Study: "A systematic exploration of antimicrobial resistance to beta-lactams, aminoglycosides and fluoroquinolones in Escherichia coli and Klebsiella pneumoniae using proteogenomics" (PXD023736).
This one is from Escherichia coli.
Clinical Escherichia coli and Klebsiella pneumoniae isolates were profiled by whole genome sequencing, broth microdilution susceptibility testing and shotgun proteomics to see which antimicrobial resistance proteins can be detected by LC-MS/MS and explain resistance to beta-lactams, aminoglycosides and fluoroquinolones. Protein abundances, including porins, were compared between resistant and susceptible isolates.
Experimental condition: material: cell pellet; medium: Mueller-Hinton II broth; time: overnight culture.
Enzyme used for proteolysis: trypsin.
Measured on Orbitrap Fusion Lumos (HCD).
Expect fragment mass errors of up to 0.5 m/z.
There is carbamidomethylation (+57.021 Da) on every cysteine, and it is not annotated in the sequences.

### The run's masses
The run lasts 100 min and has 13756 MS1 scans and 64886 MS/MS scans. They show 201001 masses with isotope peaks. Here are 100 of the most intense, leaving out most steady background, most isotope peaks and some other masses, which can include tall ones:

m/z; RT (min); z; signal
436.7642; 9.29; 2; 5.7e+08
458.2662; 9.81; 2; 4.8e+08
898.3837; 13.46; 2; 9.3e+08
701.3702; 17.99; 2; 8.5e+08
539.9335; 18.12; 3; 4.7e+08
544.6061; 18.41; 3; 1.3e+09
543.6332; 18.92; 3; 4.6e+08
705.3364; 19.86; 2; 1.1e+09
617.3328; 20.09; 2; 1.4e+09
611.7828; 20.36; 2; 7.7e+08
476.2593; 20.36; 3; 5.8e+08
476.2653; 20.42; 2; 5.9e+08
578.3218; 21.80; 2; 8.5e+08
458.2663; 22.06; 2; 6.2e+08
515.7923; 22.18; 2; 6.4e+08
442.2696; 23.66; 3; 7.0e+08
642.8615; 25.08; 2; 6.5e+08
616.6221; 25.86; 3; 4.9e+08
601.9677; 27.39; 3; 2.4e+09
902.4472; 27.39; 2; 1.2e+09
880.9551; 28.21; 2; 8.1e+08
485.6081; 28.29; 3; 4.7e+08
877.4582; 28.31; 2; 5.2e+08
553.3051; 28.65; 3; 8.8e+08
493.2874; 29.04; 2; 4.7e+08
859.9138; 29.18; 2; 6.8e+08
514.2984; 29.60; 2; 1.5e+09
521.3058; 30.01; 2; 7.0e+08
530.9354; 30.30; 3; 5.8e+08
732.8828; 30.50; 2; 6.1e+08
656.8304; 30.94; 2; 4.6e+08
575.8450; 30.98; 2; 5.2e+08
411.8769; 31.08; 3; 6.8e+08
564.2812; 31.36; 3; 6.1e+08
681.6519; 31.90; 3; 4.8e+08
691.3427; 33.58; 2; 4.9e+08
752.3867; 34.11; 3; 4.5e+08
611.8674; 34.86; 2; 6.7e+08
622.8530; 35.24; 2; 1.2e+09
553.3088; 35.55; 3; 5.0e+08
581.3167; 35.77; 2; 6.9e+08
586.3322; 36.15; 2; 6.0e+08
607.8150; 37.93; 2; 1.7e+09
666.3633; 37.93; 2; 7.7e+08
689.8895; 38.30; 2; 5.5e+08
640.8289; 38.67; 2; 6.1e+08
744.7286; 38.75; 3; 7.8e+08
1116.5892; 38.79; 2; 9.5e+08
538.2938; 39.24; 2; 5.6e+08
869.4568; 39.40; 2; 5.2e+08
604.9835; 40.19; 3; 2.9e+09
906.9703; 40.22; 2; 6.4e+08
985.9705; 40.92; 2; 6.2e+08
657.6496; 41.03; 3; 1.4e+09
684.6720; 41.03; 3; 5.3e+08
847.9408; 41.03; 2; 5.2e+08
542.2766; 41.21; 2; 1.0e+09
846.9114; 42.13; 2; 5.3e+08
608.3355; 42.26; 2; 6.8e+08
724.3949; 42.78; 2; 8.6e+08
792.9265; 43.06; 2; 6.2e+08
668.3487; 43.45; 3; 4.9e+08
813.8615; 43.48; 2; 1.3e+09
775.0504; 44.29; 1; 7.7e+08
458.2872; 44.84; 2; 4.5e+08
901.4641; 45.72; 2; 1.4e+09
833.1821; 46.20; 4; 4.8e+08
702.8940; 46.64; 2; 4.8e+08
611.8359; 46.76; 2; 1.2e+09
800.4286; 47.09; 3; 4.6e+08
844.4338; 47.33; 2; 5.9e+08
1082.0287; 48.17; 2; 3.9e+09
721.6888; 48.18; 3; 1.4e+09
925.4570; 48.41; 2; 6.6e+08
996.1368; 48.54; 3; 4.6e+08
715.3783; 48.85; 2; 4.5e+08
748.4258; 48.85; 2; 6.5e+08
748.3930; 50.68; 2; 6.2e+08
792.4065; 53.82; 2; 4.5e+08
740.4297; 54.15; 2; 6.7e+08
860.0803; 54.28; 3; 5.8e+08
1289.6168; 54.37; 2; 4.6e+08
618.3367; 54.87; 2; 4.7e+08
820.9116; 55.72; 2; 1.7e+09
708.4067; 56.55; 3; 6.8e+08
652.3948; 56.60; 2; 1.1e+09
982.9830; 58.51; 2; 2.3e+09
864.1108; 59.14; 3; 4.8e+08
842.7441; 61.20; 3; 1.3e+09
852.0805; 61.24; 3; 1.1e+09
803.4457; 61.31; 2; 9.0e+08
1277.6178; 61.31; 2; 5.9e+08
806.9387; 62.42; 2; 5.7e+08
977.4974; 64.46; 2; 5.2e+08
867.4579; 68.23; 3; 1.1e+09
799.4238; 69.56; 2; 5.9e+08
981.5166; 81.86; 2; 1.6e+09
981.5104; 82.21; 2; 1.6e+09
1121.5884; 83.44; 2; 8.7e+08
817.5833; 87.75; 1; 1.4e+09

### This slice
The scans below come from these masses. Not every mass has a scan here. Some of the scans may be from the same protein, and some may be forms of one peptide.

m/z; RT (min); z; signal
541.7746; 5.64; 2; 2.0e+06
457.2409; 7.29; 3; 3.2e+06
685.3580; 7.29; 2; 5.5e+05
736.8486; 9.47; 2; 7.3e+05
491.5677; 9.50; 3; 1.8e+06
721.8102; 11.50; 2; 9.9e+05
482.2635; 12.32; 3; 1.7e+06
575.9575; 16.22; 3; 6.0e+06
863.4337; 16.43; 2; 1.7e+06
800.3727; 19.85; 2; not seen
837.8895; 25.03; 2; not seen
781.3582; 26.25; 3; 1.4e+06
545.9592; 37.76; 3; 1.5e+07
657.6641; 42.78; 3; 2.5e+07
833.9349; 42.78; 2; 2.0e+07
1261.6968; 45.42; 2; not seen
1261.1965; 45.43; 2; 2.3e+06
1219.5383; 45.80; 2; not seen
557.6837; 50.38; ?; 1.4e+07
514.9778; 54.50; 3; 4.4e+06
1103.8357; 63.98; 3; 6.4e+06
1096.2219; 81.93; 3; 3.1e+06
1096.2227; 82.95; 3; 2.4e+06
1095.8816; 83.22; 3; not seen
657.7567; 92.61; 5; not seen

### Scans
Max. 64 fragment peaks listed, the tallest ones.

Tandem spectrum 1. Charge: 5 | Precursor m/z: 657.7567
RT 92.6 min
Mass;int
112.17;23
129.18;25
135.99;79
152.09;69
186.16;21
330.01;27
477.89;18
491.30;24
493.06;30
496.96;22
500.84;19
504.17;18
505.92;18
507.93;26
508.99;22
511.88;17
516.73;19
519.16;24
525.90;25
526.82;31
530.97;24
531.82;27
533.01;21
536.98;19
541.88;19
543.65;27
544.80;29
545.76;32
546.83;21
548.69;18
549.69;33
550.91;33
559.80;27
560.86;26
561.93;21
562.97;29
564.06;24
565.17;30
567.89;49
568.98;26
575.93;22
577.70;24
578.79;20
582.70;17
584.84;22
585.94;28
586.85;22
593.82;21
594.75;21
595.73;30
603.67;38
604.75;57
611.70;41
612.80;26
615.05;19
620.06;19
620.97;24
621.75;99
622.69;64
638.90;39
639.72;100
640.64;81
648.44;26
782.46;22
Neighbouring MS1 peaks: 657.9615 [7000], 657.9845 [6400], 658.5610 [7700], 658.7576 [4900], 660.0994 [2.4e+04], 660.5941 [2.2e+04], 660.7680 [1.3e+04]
Matched peaks: none made
Shortlist: no peptide assigned

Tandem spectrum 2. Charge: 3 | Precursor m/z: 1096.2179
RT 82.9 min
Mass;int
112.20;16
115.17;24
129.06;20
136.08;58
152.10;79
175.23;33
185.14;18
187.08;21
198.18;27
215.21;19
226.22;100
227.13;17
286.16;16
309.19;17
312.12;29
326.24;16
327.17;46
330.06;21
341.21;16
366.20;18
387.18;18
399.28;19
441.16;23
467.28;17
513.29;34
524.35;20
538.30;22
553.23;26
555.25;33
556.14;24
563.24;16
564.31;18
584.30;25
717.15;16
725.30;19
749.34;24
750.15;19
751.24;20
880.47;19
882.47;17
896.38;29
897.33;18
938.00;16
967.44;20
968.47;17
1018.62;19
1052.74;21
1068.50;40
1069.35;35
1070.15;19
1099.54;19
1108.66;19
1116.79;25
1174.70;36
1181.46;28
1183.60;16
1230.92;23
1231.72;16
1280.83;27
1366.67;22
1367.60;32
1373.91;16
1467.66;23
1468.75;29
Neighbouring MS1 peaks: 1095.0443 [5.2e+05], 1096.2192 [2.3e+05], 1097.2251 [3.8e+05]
Matched peaks: 175.23 (y1 +R); 152.10 (y2++ +Q); 563.24 (y4 +FI); 749.34 (y6 +GE); 896.38 (y7 +F); 967.44 (y8 +A); 1068.50 (y9 +T); 1181.46 (y10 +L); 1366.67 (y12 +GQ); 1467.66 (y13 +T); 1052.74 (y19++); 1174.70 (y21++ +DQ(+0.98)); 1230.92 (y22++ +I); 1280.83 (y23++ +V); 1373.91 (y25++ +GE); 312.12 (b3 +VDP); 1183.60 (b11); 286.16 (y2-NH3); 399.28 (y3-NH3); 187.08 (a2); 897.33 (y7 isotope)
Shortlist:
#1 VDPQTGEVIDQ(+0.98)GTLDHLTGQLTAFGEFIQR, probability 0.45
#2 VDPQTGEVIDQGTLDHLTGQLTAFGEFIQR as its M+1 isotope, probability 0.20
#3 VDPQTGEVIDQGTLDHLTGQ(+0.98)LTAFGEFIQR, probability 0.20
#4 VDPQ(+0.98)TGEVIDQGTLDHLTGQLTAFGEFIQR, probability 0.05

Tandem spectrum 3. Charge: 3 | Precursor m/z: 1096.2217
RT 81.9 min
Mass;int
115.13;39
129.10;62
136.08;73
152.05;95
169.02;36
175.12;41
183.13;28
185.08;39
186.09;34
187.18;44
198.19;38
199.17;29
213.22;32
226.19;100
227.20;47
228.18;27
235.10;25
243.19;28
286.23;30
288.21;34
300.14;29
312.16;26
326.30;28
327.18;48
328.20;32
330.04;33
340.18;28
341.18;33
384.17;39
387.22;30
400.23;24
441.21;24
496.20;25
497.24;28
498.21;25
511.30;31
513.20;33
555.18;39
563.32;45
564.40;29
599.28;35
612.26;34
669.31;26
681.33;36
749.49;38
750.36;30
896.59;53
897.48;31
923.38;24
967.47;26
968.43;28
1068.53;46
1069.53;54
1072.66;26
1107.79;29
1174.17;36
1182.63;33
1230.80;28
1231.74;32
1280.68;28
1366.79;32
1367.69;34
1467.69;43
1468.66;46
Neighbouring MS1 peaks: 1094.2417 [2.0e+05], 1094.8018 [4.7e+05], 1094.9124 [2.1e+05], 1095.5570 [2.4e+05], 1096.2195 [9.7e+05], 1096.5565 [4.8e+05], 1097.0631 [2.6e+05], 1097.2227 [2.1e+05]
Matched peaks: 175.12 (y1 +R); 152.05 (y2++ +Q); 563.32 (y4 +FI); 749.49 (y6 +GE); 896.59 (y7 +F); 967.47 (y8 +A); 1068.53 (y9 +T); 1366.79 (y12 +GQL); 1467.69 (y13 +T); 1174.17 (y21++); 1230.80 (y22++ +I); 312.16 (b3 +VDP); 1182.63 (b11); 286.23 (y2-NH3); 1107.79 (y20-H2O++); 187.18 (a2); 897.48 (y7 isotope); 1367.69 (y12 isotope); 1468.66 (y13 isotope)
Shortlist:
#1 VDPQTGEVIDQGTLDHLTGQLTAFGEFIQR as its M+1 isotope, probability 0.75
#2 VDPQ(+0.98)TGEVIDQGTLDHLTGQLTAFGEFIQR, probability 0.15

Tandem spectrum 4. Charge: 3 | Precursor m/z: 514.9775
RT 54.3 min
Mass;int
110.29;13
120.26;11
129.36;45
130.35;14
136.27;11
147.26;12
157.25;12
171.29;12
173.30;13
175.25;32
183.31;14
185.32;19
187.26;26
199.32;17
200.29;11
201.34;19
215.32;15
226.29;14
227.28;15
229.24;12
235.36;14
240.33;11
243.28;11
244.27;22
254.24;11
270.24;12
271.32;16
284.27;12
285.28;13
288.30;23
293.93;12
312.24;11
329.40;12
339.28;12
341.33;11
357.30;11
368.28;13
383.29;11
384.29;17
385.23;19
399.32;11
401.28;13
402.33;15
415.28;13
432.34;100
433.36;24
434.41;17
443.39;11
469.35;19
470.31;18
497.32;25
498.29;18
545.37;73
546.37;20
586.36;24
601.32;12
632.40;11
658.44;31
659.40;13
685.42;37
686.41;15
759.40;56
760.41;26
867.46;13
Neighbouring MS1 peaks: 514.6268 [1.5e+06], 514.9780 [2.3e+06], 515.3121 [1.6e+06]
Matched peaks: 175.25 (y1 +R); 288.30 (y2 +L); 432.34 (y4 +GS); 545.37 (y5 +L); 658.44 (y6 +L); 759.40 (y7 +T); 173.30 (b3++ +SEK); 586.36 (b5 +LQ); 293.93 (b5++); 685.42 (b6 +V); 270.24 (y2-H2O); 357.30 (y3-H2O); 415.28 (y4-NH3); 443.39 (b8++ or y12+++); 433.36 (y4 isotope); 546.37 (y5 isotope); 659.40 (y6 isotope); 686.41 (b6 isotope); 760.41 (y7 isotope)
Shortlist:
#1 SEKLQVVTLLGSLR, probability 0.99

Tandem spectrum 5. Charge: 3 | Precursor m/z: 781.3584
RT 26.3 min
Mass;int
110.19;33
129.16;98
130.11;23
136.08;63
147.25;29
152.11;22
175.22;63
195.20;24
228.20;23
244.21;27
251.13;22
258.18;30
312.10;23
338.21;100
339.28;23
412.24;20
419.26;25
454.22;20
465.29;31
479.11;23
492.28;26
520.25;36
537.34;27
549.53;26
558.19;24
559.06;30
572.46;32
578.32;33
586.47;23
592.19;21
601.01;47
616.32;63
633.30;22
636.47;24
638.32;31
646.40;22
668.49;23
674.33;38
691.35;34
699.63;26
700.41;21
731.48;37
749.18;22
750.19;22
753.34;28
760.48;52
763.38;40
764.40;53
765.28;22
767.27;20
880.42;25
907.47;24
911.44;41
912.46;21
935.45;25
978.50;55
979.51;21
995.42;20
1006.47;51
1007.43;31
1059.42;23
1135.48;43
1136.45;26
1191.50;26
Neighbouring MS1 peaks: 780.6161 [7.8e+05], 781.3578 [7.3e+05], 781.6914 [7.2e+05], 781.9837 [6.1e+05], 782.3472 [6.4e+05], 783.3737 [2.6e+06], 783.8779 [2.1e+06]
Matched peaks: none made
Shortlist: no peptide assigned

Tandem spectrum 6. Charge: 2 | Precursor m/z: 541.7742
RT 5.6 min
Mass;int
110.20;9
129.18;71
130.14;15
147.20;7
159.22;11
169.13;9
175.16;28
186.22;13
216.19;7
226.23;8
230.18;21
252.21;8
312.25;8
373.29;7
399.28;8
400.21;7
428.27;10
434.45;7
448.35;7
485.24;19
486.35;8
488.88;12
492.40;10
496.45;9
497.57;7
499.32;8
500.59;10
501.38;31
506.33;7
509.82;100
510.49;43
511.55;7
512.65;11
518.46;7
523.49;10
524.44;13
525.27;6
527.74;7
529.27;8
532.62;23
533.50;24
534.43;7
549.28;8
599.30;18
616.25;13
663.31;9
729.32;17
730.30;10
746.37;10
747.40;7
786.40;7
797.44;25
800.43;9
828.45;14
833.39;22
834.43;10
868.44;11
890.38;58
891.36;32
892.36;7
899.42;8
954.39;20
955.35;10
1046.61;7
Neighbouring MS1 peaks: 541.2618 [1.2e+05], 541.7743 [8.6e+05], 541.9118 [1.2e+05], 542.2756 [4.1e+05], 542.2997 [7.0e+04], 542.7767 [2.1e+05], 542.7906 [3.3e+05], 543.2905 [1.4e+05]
Matched peaks: 175.16 (y1 +R); 492.40 (y4 +M(+15.99)VA); 549.28 (y5 +G); 663.31 (y6 +N); 954.39 (y9 +GSF); 186.22 (b2 +KG); 169.13 (b2-NH3); 890.38 (b9-H2O); 506.33 (a5); 532.62 (parent-H2O++); 891.36 (b9-H2O isotope); 955.35 (y9 isotope)
Shortlist:
#1 KGSFNGM(+15.99)VAR, probability 0.99

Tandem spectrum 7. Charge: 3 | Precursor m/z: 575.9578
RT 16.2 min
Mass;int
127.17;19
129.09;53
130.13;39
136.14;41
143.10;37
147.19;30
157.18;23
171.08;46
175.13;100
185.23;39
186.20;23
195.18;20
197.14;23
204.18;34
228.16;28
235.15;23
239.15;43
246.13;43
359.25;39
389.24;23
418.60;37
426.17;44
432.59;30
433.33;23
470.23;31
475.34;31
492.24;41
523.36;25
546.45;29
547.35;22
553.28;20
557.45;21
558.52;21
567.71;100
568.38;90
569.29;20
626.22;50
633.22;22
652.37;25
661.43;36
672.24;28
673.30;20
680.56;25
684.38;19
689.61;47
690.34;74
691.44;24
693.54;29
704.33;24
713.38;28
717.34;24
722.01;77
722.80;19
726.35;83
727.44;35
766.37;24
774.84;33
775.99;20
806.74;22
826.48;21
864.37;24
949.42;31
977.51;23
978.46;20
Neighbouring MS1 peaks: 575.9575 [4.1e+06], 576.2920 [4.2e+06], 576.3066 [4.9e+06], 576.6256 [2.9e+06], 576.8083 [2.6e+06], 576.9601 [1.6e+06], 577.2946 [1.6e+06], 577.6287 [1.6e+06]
Matched peaks: 147.19 (y1 +K); 204.18 (y2 +G); 389.24 (y4 +NA); 195.18 (y4++); 633.22 (y6 +PM(+15.99)); 690.34 (y7 +G); 693.54 (y14++); 722.01 (y15++ +G); 171.08 (b2 +IG); 418.60 (b9++); 726.35 (b15++); 129.09 (y1-H2O); 672.24 (y7-H2O); 717.34 (b15-H2O++); 143.10 (a2); 691.44 (y7 isotope)
Shortlist:
#1 IGIGPSSSHTVGPM(+15.99)NAGK, probability 0.99

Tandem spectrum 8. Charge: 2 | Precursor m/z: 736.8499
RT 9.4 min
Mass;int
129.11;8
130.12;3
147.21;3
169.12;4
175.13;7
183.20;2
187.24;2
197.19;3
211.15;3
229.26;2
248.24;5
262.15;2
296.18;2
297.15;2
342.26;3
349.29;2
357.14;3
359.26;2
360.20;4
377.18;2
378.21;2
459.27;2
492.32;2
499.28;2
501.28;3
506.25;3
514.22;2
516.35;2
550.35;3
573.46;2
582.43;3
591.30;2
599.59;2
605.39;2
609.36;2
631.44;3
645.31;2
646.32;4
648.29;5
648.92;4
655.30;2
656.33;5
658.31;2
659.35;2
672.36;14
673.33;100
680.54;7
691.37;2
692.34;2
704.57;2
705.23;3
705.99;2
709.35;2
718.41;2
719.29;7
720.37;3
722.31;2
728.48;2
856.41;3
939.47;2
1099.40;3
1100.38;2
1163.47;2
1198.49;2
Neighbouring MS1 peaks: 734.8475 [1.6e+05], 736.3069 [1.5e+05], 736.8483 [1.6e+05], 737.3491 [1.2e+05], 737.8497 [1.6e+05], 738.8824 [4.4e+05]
Matched peaks: 147.21 (y1 +K); 248.24 (y2 +T); 377.18 (y3 +E); 506.25 (y4 +E); 719.29 (y6 +NV); 856.41 (y7 +H); 582.43 (y9++ +CM(+15.99)); 680.54 (y11++ +PV); 211.15 (b2 +IP); 129.11 (y1-H2O); 359.26 (y3-H2O); 183.20 (a2); 720.37 (y6 isotope)
Shortlist:
#1 IPVCM(+15.99)HNVEETK, probability 0.99

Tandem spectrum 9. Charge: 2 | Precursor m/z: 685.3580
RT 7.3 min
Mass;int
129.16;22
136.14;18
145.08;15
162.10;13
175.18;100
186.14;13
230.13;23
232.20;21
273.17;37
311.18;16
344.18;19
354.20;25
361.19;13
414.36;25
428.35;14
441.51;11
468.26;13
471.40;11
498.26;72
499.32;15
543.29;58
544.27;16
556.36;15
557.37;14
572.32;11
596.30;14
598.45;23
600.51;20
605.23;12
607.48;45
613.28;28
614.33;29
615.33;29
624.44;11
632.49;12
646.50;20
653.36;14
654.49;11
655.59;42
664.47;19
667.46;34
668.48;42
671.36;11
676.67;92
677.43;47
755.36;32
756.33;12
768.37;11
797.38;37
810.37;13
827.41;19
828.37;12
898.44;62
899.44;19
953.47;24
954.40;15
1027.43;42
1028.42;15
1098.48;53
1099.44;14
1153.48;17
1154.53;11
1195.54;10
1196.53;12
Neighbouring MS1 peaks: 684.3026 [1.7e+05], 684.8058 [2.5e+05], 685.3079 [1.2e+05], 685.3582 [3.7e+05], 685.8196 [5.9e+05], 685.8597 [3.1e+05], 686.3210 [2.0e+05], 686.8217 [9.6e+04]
Matched peaks: 175.18 (y1 +R); 468.26 (y3 +HR); 615.33 (y4 +F); 827.41 (y6 +PD); 414.36 (y6++); 1098.48 (y8 +RD); 428.35 (b4); 543.29 (b5 +D); 755.36 (b7 +PD); 1195.54 (b10 +FHR); 810.37 (y6-NH3); 598.45 (b10++ or y4-NH3); 676.67 (parent-H2O++); 544.27 (b5 isotope); 756.33 (b7 isotope); 828.37 (y6 isotope); 1099.44 (y8 isotope)
Shortlist:
#1 LTGRDPDFHRR, probability 0.99

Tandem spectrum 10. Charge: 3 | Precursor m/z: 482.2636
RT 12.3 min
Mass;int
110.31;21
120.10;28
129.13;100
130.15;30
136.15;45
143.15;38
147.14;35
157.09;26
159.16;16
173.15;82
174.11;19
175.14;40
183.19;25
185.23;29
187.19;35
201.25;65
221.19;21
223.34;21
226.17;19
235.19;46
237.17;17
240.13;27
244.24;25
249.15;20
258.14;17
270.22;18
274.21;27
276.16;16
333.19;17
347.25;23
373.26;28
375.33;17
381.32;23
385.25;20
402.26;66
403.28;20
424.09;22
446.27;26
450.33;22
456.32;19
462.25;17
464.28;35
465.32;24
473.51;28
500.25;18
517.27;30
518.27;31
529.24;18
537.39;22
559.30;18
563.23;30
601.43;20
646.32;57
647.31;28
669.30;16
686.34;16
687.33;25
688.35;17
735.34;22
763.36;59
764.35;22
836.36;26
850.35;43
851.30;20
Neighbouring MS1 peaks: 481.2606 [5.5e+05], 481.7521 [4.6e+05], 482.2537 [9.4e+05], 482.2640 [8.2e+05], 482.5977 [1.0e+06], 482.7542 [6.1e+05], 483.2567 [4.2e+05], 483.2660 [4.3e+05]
Matched peaks: 147.14 (y1 +K); 402.26 (y3 +VR); 517.27 (y4 +D); 646.32 (y5 +E); 424.09 (y7++ +SL); 537.39 (y9++ +LN); 601.43 (y10++ +K); 244.24 (b2 +NE); 686.34 (b6); 129.13 (y1-H2O); 385.25 (y3-NH3); 500.25 (y4-NH3); 403.28 (y3 isotope); 647.31 (y5 isotope)
Shortlist:
#1 NEKLNSLEDVRK, probability 0.99

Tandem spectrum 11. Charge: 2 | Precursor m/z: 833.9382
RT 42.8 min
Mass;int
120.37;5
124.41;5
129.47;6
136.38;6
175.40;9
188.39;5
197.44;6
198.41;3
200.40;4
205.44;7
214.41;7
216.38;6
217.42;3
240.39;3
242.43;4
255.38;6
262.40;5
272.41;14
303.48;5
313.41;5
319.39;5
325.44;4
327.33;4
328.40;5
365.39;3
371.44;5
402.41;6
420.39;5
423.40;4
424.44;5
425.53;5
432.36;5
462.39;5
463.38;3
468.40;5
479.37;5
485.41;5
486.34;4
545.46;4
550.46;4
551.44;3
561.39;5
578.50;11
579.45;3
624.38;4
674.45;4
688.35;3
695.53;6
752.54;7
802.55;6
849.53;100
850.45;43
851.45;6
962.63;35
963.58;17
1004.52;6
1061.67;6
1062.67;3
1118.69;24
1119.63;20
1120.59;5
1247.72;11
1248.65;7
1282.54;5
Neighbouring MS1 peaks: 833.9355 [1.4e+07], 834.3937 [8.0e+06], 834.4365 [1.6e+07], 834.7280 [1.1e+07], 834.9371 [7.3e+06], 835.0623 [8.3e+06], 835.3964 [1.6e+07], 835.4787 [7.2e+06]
Matched peaks: 175.40 (y1 +R); 272.41 (y2 +P); 371.44 (y3 +V); 485.41 (y4 +N); 695.53 (y6 +PL); 752.54 (y7 +G); 849.53 (y8 +P); 962.63 (y9 +L); 1061.67 (y10 +V); 1118.69 (y11 +G); 1247.72 (y12 +E); 624.38 (y12++); 468.40 (y4-NH3); 688.35 (b7-NH3); 850.45 (y8 isotope); 963.58 (y9 isotope); 1062.67 (y10 isotope); 1119.63 (y11 isotope); 1248.65 (y12 isotope)
Shortlist:
#1 GM(+15.99)NTEGVLPGPLNVPR, probability 0.90

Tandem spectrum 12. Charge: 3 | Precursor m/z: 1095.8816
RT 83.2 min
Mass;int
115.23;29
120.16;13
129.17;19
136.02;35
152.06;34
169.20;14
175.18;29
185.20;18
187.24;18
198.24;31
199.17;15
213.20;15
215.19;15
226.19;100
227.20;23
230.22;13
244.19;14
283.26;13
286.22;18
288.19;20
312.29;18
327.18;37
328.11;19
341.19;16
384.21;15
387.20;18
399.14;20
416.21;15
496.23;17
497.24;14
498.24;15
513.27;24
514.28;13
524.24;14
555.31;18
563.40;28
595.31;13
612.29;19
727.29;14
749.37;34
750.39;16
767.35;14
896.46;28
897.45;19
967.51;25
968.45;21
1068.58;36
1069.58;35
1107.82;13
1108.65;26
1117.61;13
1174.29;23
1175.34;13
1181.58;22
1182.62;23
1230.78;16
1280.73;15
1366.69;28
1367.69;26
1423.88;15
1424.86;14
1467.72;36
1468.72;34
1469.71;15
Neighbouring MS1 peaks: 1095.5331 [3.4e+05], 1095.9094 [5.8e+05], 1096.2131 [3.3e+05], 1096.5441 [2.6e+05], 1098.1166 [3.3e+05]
Matched peaks: 175.18 (y1 +R); 152.06 (y2++ +Q); 416.21 (y3 +I); 563.40 (y4 +F); 749.37 (y6 +GE); 896.46 (y7 +F); 967.51 (y8 +A); 1068.58 (y9 +T); 1181.58 (y10 +L); 1366.69 (y12 +GQ); 1467.72 (y13 +T); 1174.29 (y21++); 1230.78 (y22++ +I); 1423.88 (y26++); 215.19 (b2 +VD); 312.29 (b3 +P); 727.29 (b7); 1182.62 (b11); 524.24 (b5-NH3); 513.27 (a5); 120.16 (Imm-F); 750.39 (y6 isotope); 897.45 (y7 isotope); 1367.69 (y12 isotope); 1468.72 (y13 isotope)
Shortlist:
#1 VDPQTGEVIDQGTLDHLTGQLTAFGEFIQR, probability 0.99

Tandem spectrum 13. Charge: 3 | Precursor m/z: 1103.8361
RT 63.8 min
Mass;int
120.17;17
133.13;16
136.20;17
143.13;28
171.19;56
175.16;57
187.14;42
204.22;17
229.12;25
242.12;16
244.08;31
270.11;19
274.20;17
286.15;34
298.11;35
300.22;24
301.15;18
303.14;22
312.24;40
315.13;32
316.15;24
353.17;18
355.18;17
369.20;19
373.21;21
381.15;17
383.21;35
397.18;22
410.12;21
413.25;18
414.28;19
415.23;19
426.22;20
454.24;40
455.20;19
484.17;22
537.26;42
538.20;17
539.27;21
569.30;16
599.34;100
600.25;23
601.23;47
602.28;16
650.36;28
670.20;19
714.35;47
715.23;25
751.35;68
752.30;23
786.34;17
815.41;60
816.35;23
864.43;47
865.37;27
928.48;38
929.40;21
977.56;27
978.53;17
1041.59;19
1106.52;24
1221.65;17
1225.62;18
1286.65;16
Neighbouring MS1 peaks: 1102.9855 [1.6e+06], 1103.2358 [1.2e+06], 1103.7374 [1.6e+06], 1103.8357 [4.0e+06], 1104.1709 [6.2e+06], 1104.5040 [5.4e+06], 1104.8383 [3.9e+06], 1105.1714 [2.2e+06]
Matched peaks: 175.16 (y1 +R); 312.24 (y2 +H); 383.21 (y3 +A); 454.24 (y4 +A); 601.23 (y5 +M(+15.99)); 714.35 (y6 +L); 815.41 (y7 +T); 928.48 (y8 +L); 1041.59 (y9 +L); 171.19 (b2 +VA); 286.15 (b3 +D); 414.28 (b4 +Q); 786.34 (b8); 397.18 (b4-NH3); 143.13 (a2); 120.17 (Imm-F); 602.28 (y5 isotope); 715.23 (y6 isotope); 816.35 (y7 isotope); 929.40 (y8 isotope)
Shortlist:
#1 VADQGEEGIVEADSADGSFM(+15.99)DELLTLM(+15.99)AAHR, probability 0.90

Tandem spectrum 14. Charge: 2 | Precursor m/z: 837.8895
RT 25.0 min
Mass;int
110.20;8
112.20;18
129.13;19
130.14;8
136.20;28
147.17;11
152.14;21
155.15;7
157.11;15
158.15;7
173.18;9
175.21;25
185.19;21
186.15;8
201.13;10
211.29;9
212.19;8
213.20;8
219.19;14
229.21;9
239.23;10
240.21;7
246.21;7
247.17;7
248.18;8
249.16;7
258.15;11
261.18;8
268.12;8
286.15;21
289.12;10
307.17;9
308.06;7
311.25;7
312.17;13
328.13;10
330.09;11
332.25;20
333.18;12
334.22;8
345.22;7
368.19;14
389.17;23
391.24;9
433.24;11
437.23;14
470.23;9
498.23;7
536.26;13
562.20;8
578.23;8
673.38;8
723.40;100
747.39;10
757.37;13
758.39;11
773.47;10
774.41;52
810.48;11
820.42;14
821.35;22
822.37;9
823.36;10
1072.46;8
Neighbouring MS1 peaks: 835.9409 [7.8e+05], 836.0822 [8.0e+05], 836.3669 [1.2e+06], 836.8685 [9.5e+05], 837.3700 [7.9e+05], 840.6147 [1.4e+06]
Matched peaks: none made
Shortlist: not identified

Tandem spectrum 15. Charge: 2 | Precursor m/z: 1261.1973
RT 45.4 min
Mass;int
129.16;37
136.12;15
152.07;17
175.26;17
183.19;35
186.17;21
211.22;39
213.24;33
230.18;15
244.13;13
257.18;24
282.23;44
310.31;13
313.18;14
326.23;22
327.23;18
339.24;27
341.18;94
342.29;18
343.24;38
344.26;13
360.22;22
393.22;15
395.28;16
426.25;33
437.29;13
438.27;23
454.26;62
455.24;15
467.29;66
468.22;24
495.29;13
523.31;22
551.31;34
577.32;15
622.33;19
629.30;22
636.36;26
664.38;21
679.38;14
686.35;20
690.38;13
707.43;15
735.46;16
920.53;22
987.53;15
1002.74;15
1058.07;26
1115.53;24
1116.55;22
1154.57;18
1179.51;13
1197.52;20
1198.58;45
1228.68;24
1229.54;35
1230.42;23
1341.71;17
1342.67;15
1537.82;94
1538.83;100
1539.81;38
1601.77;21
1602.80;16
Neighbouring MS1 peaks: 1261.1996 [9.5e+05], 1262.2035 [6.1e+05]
Matched peaks: 175.26 (y1 +R); 360.22 (y4 +GGA); 629.30 (y7 +GVI); 1179.51 (y12); 1601.77 (y16); 211.22 (b2 +LP); 326.23 (b3 +D); 454.26 (b4 +Q); 551.31 (b5 +P); 664.38 (b6 +L); 735.46 (b7 +A); 920.53 (b9 +GK); 1229.54 (b12 +PVL); 343.24 (y4-NH3); 437.29 (b4-NH3); 183.19 (a2); 426.25 (a4); 523.31 (a5); 636.36 (a6); 707.43 (a7); 455.24 (b4 isotope); 1230.42 (b12 isotope); 1602.80 (y16 isotope)
Shortlist:
#1 LPDQPLAGKPVLIQTSSM(+15.99)GVIGGAR, probability 0.99

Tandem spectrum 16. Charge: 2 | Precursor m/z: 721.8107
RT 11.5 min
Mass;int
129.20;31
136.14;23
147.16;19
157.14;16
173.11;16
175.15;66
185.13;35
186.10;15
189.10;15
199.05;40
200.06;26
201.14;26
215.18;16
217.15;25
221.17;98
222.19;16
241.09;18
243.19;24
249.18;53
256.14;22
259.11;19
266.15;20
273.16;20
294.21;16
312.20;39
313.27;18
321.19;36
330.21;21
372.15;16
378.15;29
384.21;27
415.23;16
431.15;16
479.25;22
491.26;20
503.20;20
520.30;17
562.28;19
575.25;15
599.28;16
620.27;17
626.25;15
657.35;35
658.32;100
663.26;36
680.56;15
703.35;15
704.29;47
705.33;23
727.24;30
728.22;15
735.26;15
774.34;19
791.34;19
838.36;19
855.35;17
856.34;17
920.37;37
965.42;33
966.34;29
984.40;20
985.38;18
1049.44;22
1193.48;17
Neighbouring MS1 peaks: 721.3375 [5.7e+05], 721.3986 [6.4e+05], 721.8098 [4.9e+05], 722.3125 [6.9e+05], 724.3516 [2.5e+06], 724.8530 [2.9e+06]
Matched peaks: 147.16 (y1 +K); 479.25 (y4 +NM(+15.99)A); 626.25 (y5 +M(+15.99)); 727.24 (y6 +T); 855.35 (y7 +Q); 984.40 (y8 +E); 657.35 (y11++ +SLE); 217.15 (b2 +ES); 330.21 (b3 +L); 129.20 (y1-H2O); 201.14 (y2-NH3); 838.36 (y7-NH3); 199.05 (b2-H2O); 312.20 (b3-H2O); 189.10 (a2); 431.15 (a4); 728.22 (y6 isotope)
Shortlist:
#1 ESLEEQTM(+15.99)NM(+15.99)AK, probability 0.99

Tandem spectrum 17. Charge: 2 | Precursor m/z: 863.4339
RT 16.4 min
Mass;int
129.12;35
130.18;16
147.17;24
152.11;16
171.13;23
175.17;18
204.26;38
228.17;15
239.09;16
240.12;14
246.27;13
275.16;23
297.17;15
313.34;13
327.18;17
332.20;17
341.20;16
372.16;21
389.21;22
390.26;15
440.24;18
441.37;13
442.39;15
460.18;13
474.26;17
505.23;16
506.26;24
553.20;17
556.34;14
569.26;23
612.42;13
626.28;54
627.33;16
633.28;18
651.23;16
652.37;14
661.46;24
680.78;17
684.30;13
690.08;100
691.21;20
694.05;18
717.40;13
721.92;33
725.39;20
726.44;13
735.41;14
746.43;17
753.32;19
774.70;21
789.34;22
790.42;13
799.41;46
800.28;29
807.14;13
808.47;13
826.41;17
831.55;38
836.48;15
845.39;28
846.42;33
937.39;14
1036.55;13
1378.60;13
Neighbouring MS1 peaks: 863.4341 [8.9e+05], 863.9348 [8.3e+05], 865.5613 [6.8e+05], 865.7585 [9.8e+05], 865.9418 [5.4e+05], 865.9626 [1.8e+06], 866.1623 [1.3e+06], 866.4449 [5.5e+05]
Same neutral mass as scan 7, in a different charge state and at about the same time. Recurring here: that scan's b2, y1, y2, y4, y6 and y15++.
Matched peaks: 147.17 (y1 +K); 204.26 (y2 +G); 275.16 (y3 +A); 389.21 (y4 +N); 633.28 (y6 +PM(+15.99)); 789.34 (y8 +VG); 721.92 (y15++); 807.14 (y17++ +GI); 171.13 (b2 +IG); 341.20 (b4 +IG); 612.42 (b7 +PSS); 836.48 (b9 +SH); 937.39 (b10 +T); 1036.55 (b11 +V); 129.12 (y1-H2O); 372.16 (y4-NH3); 808.47 (a9); 790.42 (y8 isotope)
Shortlist:
#1 IGIGPSSSHTVGPM(+15.99)NAGK, probability 0.99

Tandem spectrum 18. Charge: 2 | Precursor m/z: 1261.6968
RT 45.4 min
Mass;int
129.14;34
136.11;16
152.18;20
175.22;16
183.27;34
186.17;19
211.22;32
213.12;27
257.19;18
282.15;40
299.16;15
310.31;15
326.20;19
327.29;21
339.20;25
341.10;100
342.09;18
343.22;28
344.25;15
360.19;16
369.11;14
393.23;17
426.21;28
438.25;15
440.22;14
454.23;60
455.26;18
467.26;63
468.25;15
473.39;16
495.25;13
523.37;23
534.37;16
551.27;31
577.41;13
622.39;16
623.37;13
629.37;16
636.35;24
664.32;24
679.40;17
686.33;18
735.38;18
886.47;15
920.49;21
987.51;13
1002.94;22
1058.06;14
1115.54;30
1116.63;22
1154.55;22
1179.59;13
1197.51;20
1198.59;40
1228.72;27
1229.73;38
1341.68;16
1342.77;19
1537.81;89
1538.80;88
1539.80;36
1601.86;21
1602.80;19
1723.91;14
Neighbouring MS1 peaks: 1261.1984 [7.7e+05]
Matched peaks: 175.22 (y1 +R); 360.19 (y4 +GGA); 473.39 (y5 +I); 629.37 (y7 +GV); 1179.59 (y12); 1601.86 (y16); 211.22 (b2 +LP); 326.20 (b3 +D); 454.23 (b4 +Q); 551.27 (b5 +P); 664.32 (b6 +L); 735.38 (b7 +A); 920.49 (b9 +GK); 1116.63 (b11 +PV); 1229.73 (b12 +L); 1342.77 (b13 +I); 343.22 (y4-NH3); 534.37 (b5-NH3); 183.27 (a2); 426.21 (a4); 523.37 (a5); 636.35 (a6); 1602.80 (y16 isotope)
Shortlist:
#1 LPDQPLAGKPVLIQTSSM(+15.99)GVIGGAR as its M+1 isotope, probability 0.99

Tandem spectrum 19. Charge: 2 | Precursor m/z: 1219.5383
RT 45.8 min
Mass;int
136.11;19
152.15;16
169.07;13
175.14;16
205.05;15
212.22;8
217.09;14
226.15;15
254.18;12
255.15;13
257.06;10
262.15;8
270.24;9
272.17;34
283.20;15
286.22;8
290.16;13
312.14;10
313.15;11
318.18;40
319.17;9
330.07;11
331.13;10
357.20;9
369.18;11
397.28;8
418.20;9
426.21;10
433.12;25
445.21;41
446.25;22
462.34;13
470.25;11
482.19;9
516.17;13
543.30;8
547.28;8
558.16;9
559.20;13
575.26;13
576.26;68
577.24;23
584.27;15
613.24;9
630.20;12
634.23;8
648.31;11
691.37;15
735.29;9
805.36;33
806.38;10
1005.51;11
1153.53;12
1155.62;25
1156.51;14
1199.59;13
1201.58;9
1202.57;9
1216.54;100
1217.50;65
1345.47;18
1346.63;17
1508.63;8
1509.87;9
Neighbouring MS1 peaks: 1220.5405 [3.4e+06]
Matched peaks: 175.14 (y1 +R); 272.17 (y2 +P); 462.34 (y3 +W(+3.99)); 576.26 (y4 +N); 691.37 (y5 +D); 805.36 (y6 +N); 1005.51 (y8 +SI); 1216.54 (y10 +PN); 1345.47 (y11 +E); 1508.63 (y12 +Y); 205.05 (b2 +M(+15.99)G); 318.18 (b3 +I); 433.12 (b4 +D); 648.31 (b6 +TN); 254.18 (y2-H2O); 255.15 (y2-NH3); 445.21 (y3-NH3); 559.20 (y4-NH3); 516.17 (b5-H2O); 630.20 (b6-H2O); 290.16 (a3); 136.11 (Imm-Y); 577.24 (y4 isotope); 806.38 (y6 isotope); 1217.50 (y10 isotope); 1346.63 (y11 isotope)
Shortlist:
#1 M(+15.99)GIDTNPANYEPNSINDNW(+3.99)PR, probability 0.90

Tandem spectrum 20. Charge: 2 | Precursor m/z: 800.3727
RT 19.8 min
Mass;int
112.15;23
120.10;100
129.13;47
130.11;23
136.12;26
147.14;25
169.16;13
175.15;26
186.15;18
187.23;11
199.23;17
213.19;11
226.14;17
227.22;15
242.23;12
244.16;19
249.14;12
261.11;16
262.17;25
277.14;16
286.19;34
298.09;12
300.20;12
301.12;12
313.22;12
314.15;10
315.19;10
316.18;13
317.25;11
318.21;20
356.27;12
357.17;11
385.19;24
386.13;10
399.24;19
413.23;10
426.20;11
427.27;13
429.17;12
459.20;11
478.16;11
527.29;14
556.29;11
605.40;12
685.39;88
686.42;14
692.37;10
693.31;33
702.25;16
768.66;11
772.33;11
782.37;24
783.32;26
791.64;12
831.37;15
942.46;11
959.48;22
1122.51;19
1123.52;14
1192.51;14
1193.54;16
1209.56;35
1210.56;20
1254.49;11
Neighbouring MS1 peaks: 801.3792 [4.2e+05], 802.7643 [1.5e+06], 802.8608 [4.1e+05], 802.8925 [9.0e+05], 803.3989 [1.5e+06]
Matched peaks: 147.14 (y1 +K); 261.11 (y2 +N); 318.21 (y3 +G); 702.25 (y6 +RVE); 831.37 (y7 +E); 959.48 (y8 +Q); 1122.51 (y9 +Y); 1209.56 (y10 +S); 605.40 (y10++); 262.17 (b3 +GGF); 478.16 (b5 +ES); 129.13 (y1-H2O); 300.20 (y3-H2O); 429.17 (y4-H2O); 685.39 (y6-NH3); 942.46 (y8-NH3); 1192.51 (y10-NH3); 244.16 (y2-NH3 or b3-H2O); 791.64 (parent-H2O++); 120.10 (Imm-F); 136.12 (Imm-Y); 686.42 (y6-NH3 isotope); 1123.52 (y9 isotope); 1210.56 (y10 isotope)
Shortlist:
#1 GGFESYQERVEGNK, probability 0.99

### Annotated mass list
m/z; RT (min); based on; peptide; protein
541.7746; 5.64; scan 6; KGSFNGM(+15.99)VAR; chrR
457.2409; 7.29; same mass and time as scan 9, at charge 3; LTGRDPDFHRR; katE
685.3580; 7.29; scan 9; LTGRDPDFHRR; katE
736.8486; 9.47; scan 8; IPVCM(+15.99)HNVEETK; fucI
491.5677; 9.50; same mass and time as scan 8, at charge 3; IPVCM(+15.99)HNVEETK; fucI
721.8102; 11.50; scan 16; ESLEEQTM(+15.99)NM(+15.99)AK; fucI
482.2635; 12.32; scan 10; NEKLNSLEDVRK; katE
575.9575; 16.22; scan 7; IGIGPSSSHTVGPM(+15.99)NAGK; tdcG
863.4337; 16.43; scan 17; IGIGPSSSHTVGPM(+15.99)NAGK; tdcG
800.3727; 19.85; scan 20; GGFESYQERVEGNK; katE
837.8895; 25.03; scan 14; unknown; -
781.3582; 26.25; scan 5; unknown; -
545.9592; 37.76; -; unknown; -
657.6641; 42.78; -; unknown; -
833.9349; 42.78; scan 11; GM(+15.99)NTEGVLPGPLNVPR; tdcG
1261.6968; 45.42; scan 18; LPDQPLAGKPVLIQTSSM(+15.99)GVIGGAR as its M+1 isotope; chrR
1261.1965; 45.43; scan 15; LPDQPLAGKPVLIQTSSM(+15.99)GVIGGAR; chrR
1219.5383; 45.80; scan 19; M(+15.99)GIDTNPANYEPNSINDNW(+3.99)PR; katE
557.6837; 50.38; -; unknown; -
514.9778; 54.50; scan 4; SEKLQVVTLLGSLR; chrR
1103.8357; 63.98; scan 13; VADQGEEGIVEADSADGSFM(+15.99)DELLTLM(+15.99)AAHR; a variant or close relative of katE
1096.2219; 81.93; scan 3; VDPQTGEVIDQGTLDHLTGQLTAFGEFIQR as its M+1 isotope (modification uncertain); chrR
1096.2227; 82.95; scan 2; VDPQTGEVIDQ(+0.98)GTLDHLTGQLTAFGEFIQR (modification uncertain); chrR
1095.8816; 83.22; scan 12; VDPQTGEVIDQGTLDHLTGQLTAFGEFIQR; chrR
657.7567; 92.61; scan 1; unknown; -

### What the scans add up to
- Scans 2, 3, 4, 6, 12, 15 and 18: 4 peptides of Quinone reductase (chrR, P0AGE7). These scans cover residues 2-25, 101-125 and 156-185 of its 188 residues.
- Scans 7, 11 and 17: 2 peptides of L-serine dehydratase TdcG (tdcG, P42630). These scans cover residues 10-27 and 223-238 of its 454 residues.
- Scans 8 and 16: 2 peptides of L-fucose isomerase (fucI, Q8X6R5). These scans cover residues 24-35 and 549-560 of its 591 residues.
- Scans 9, 10, 13, 19 and 20: 5 peptides of Catalase HPII (katE, P21179) or of its close relatives.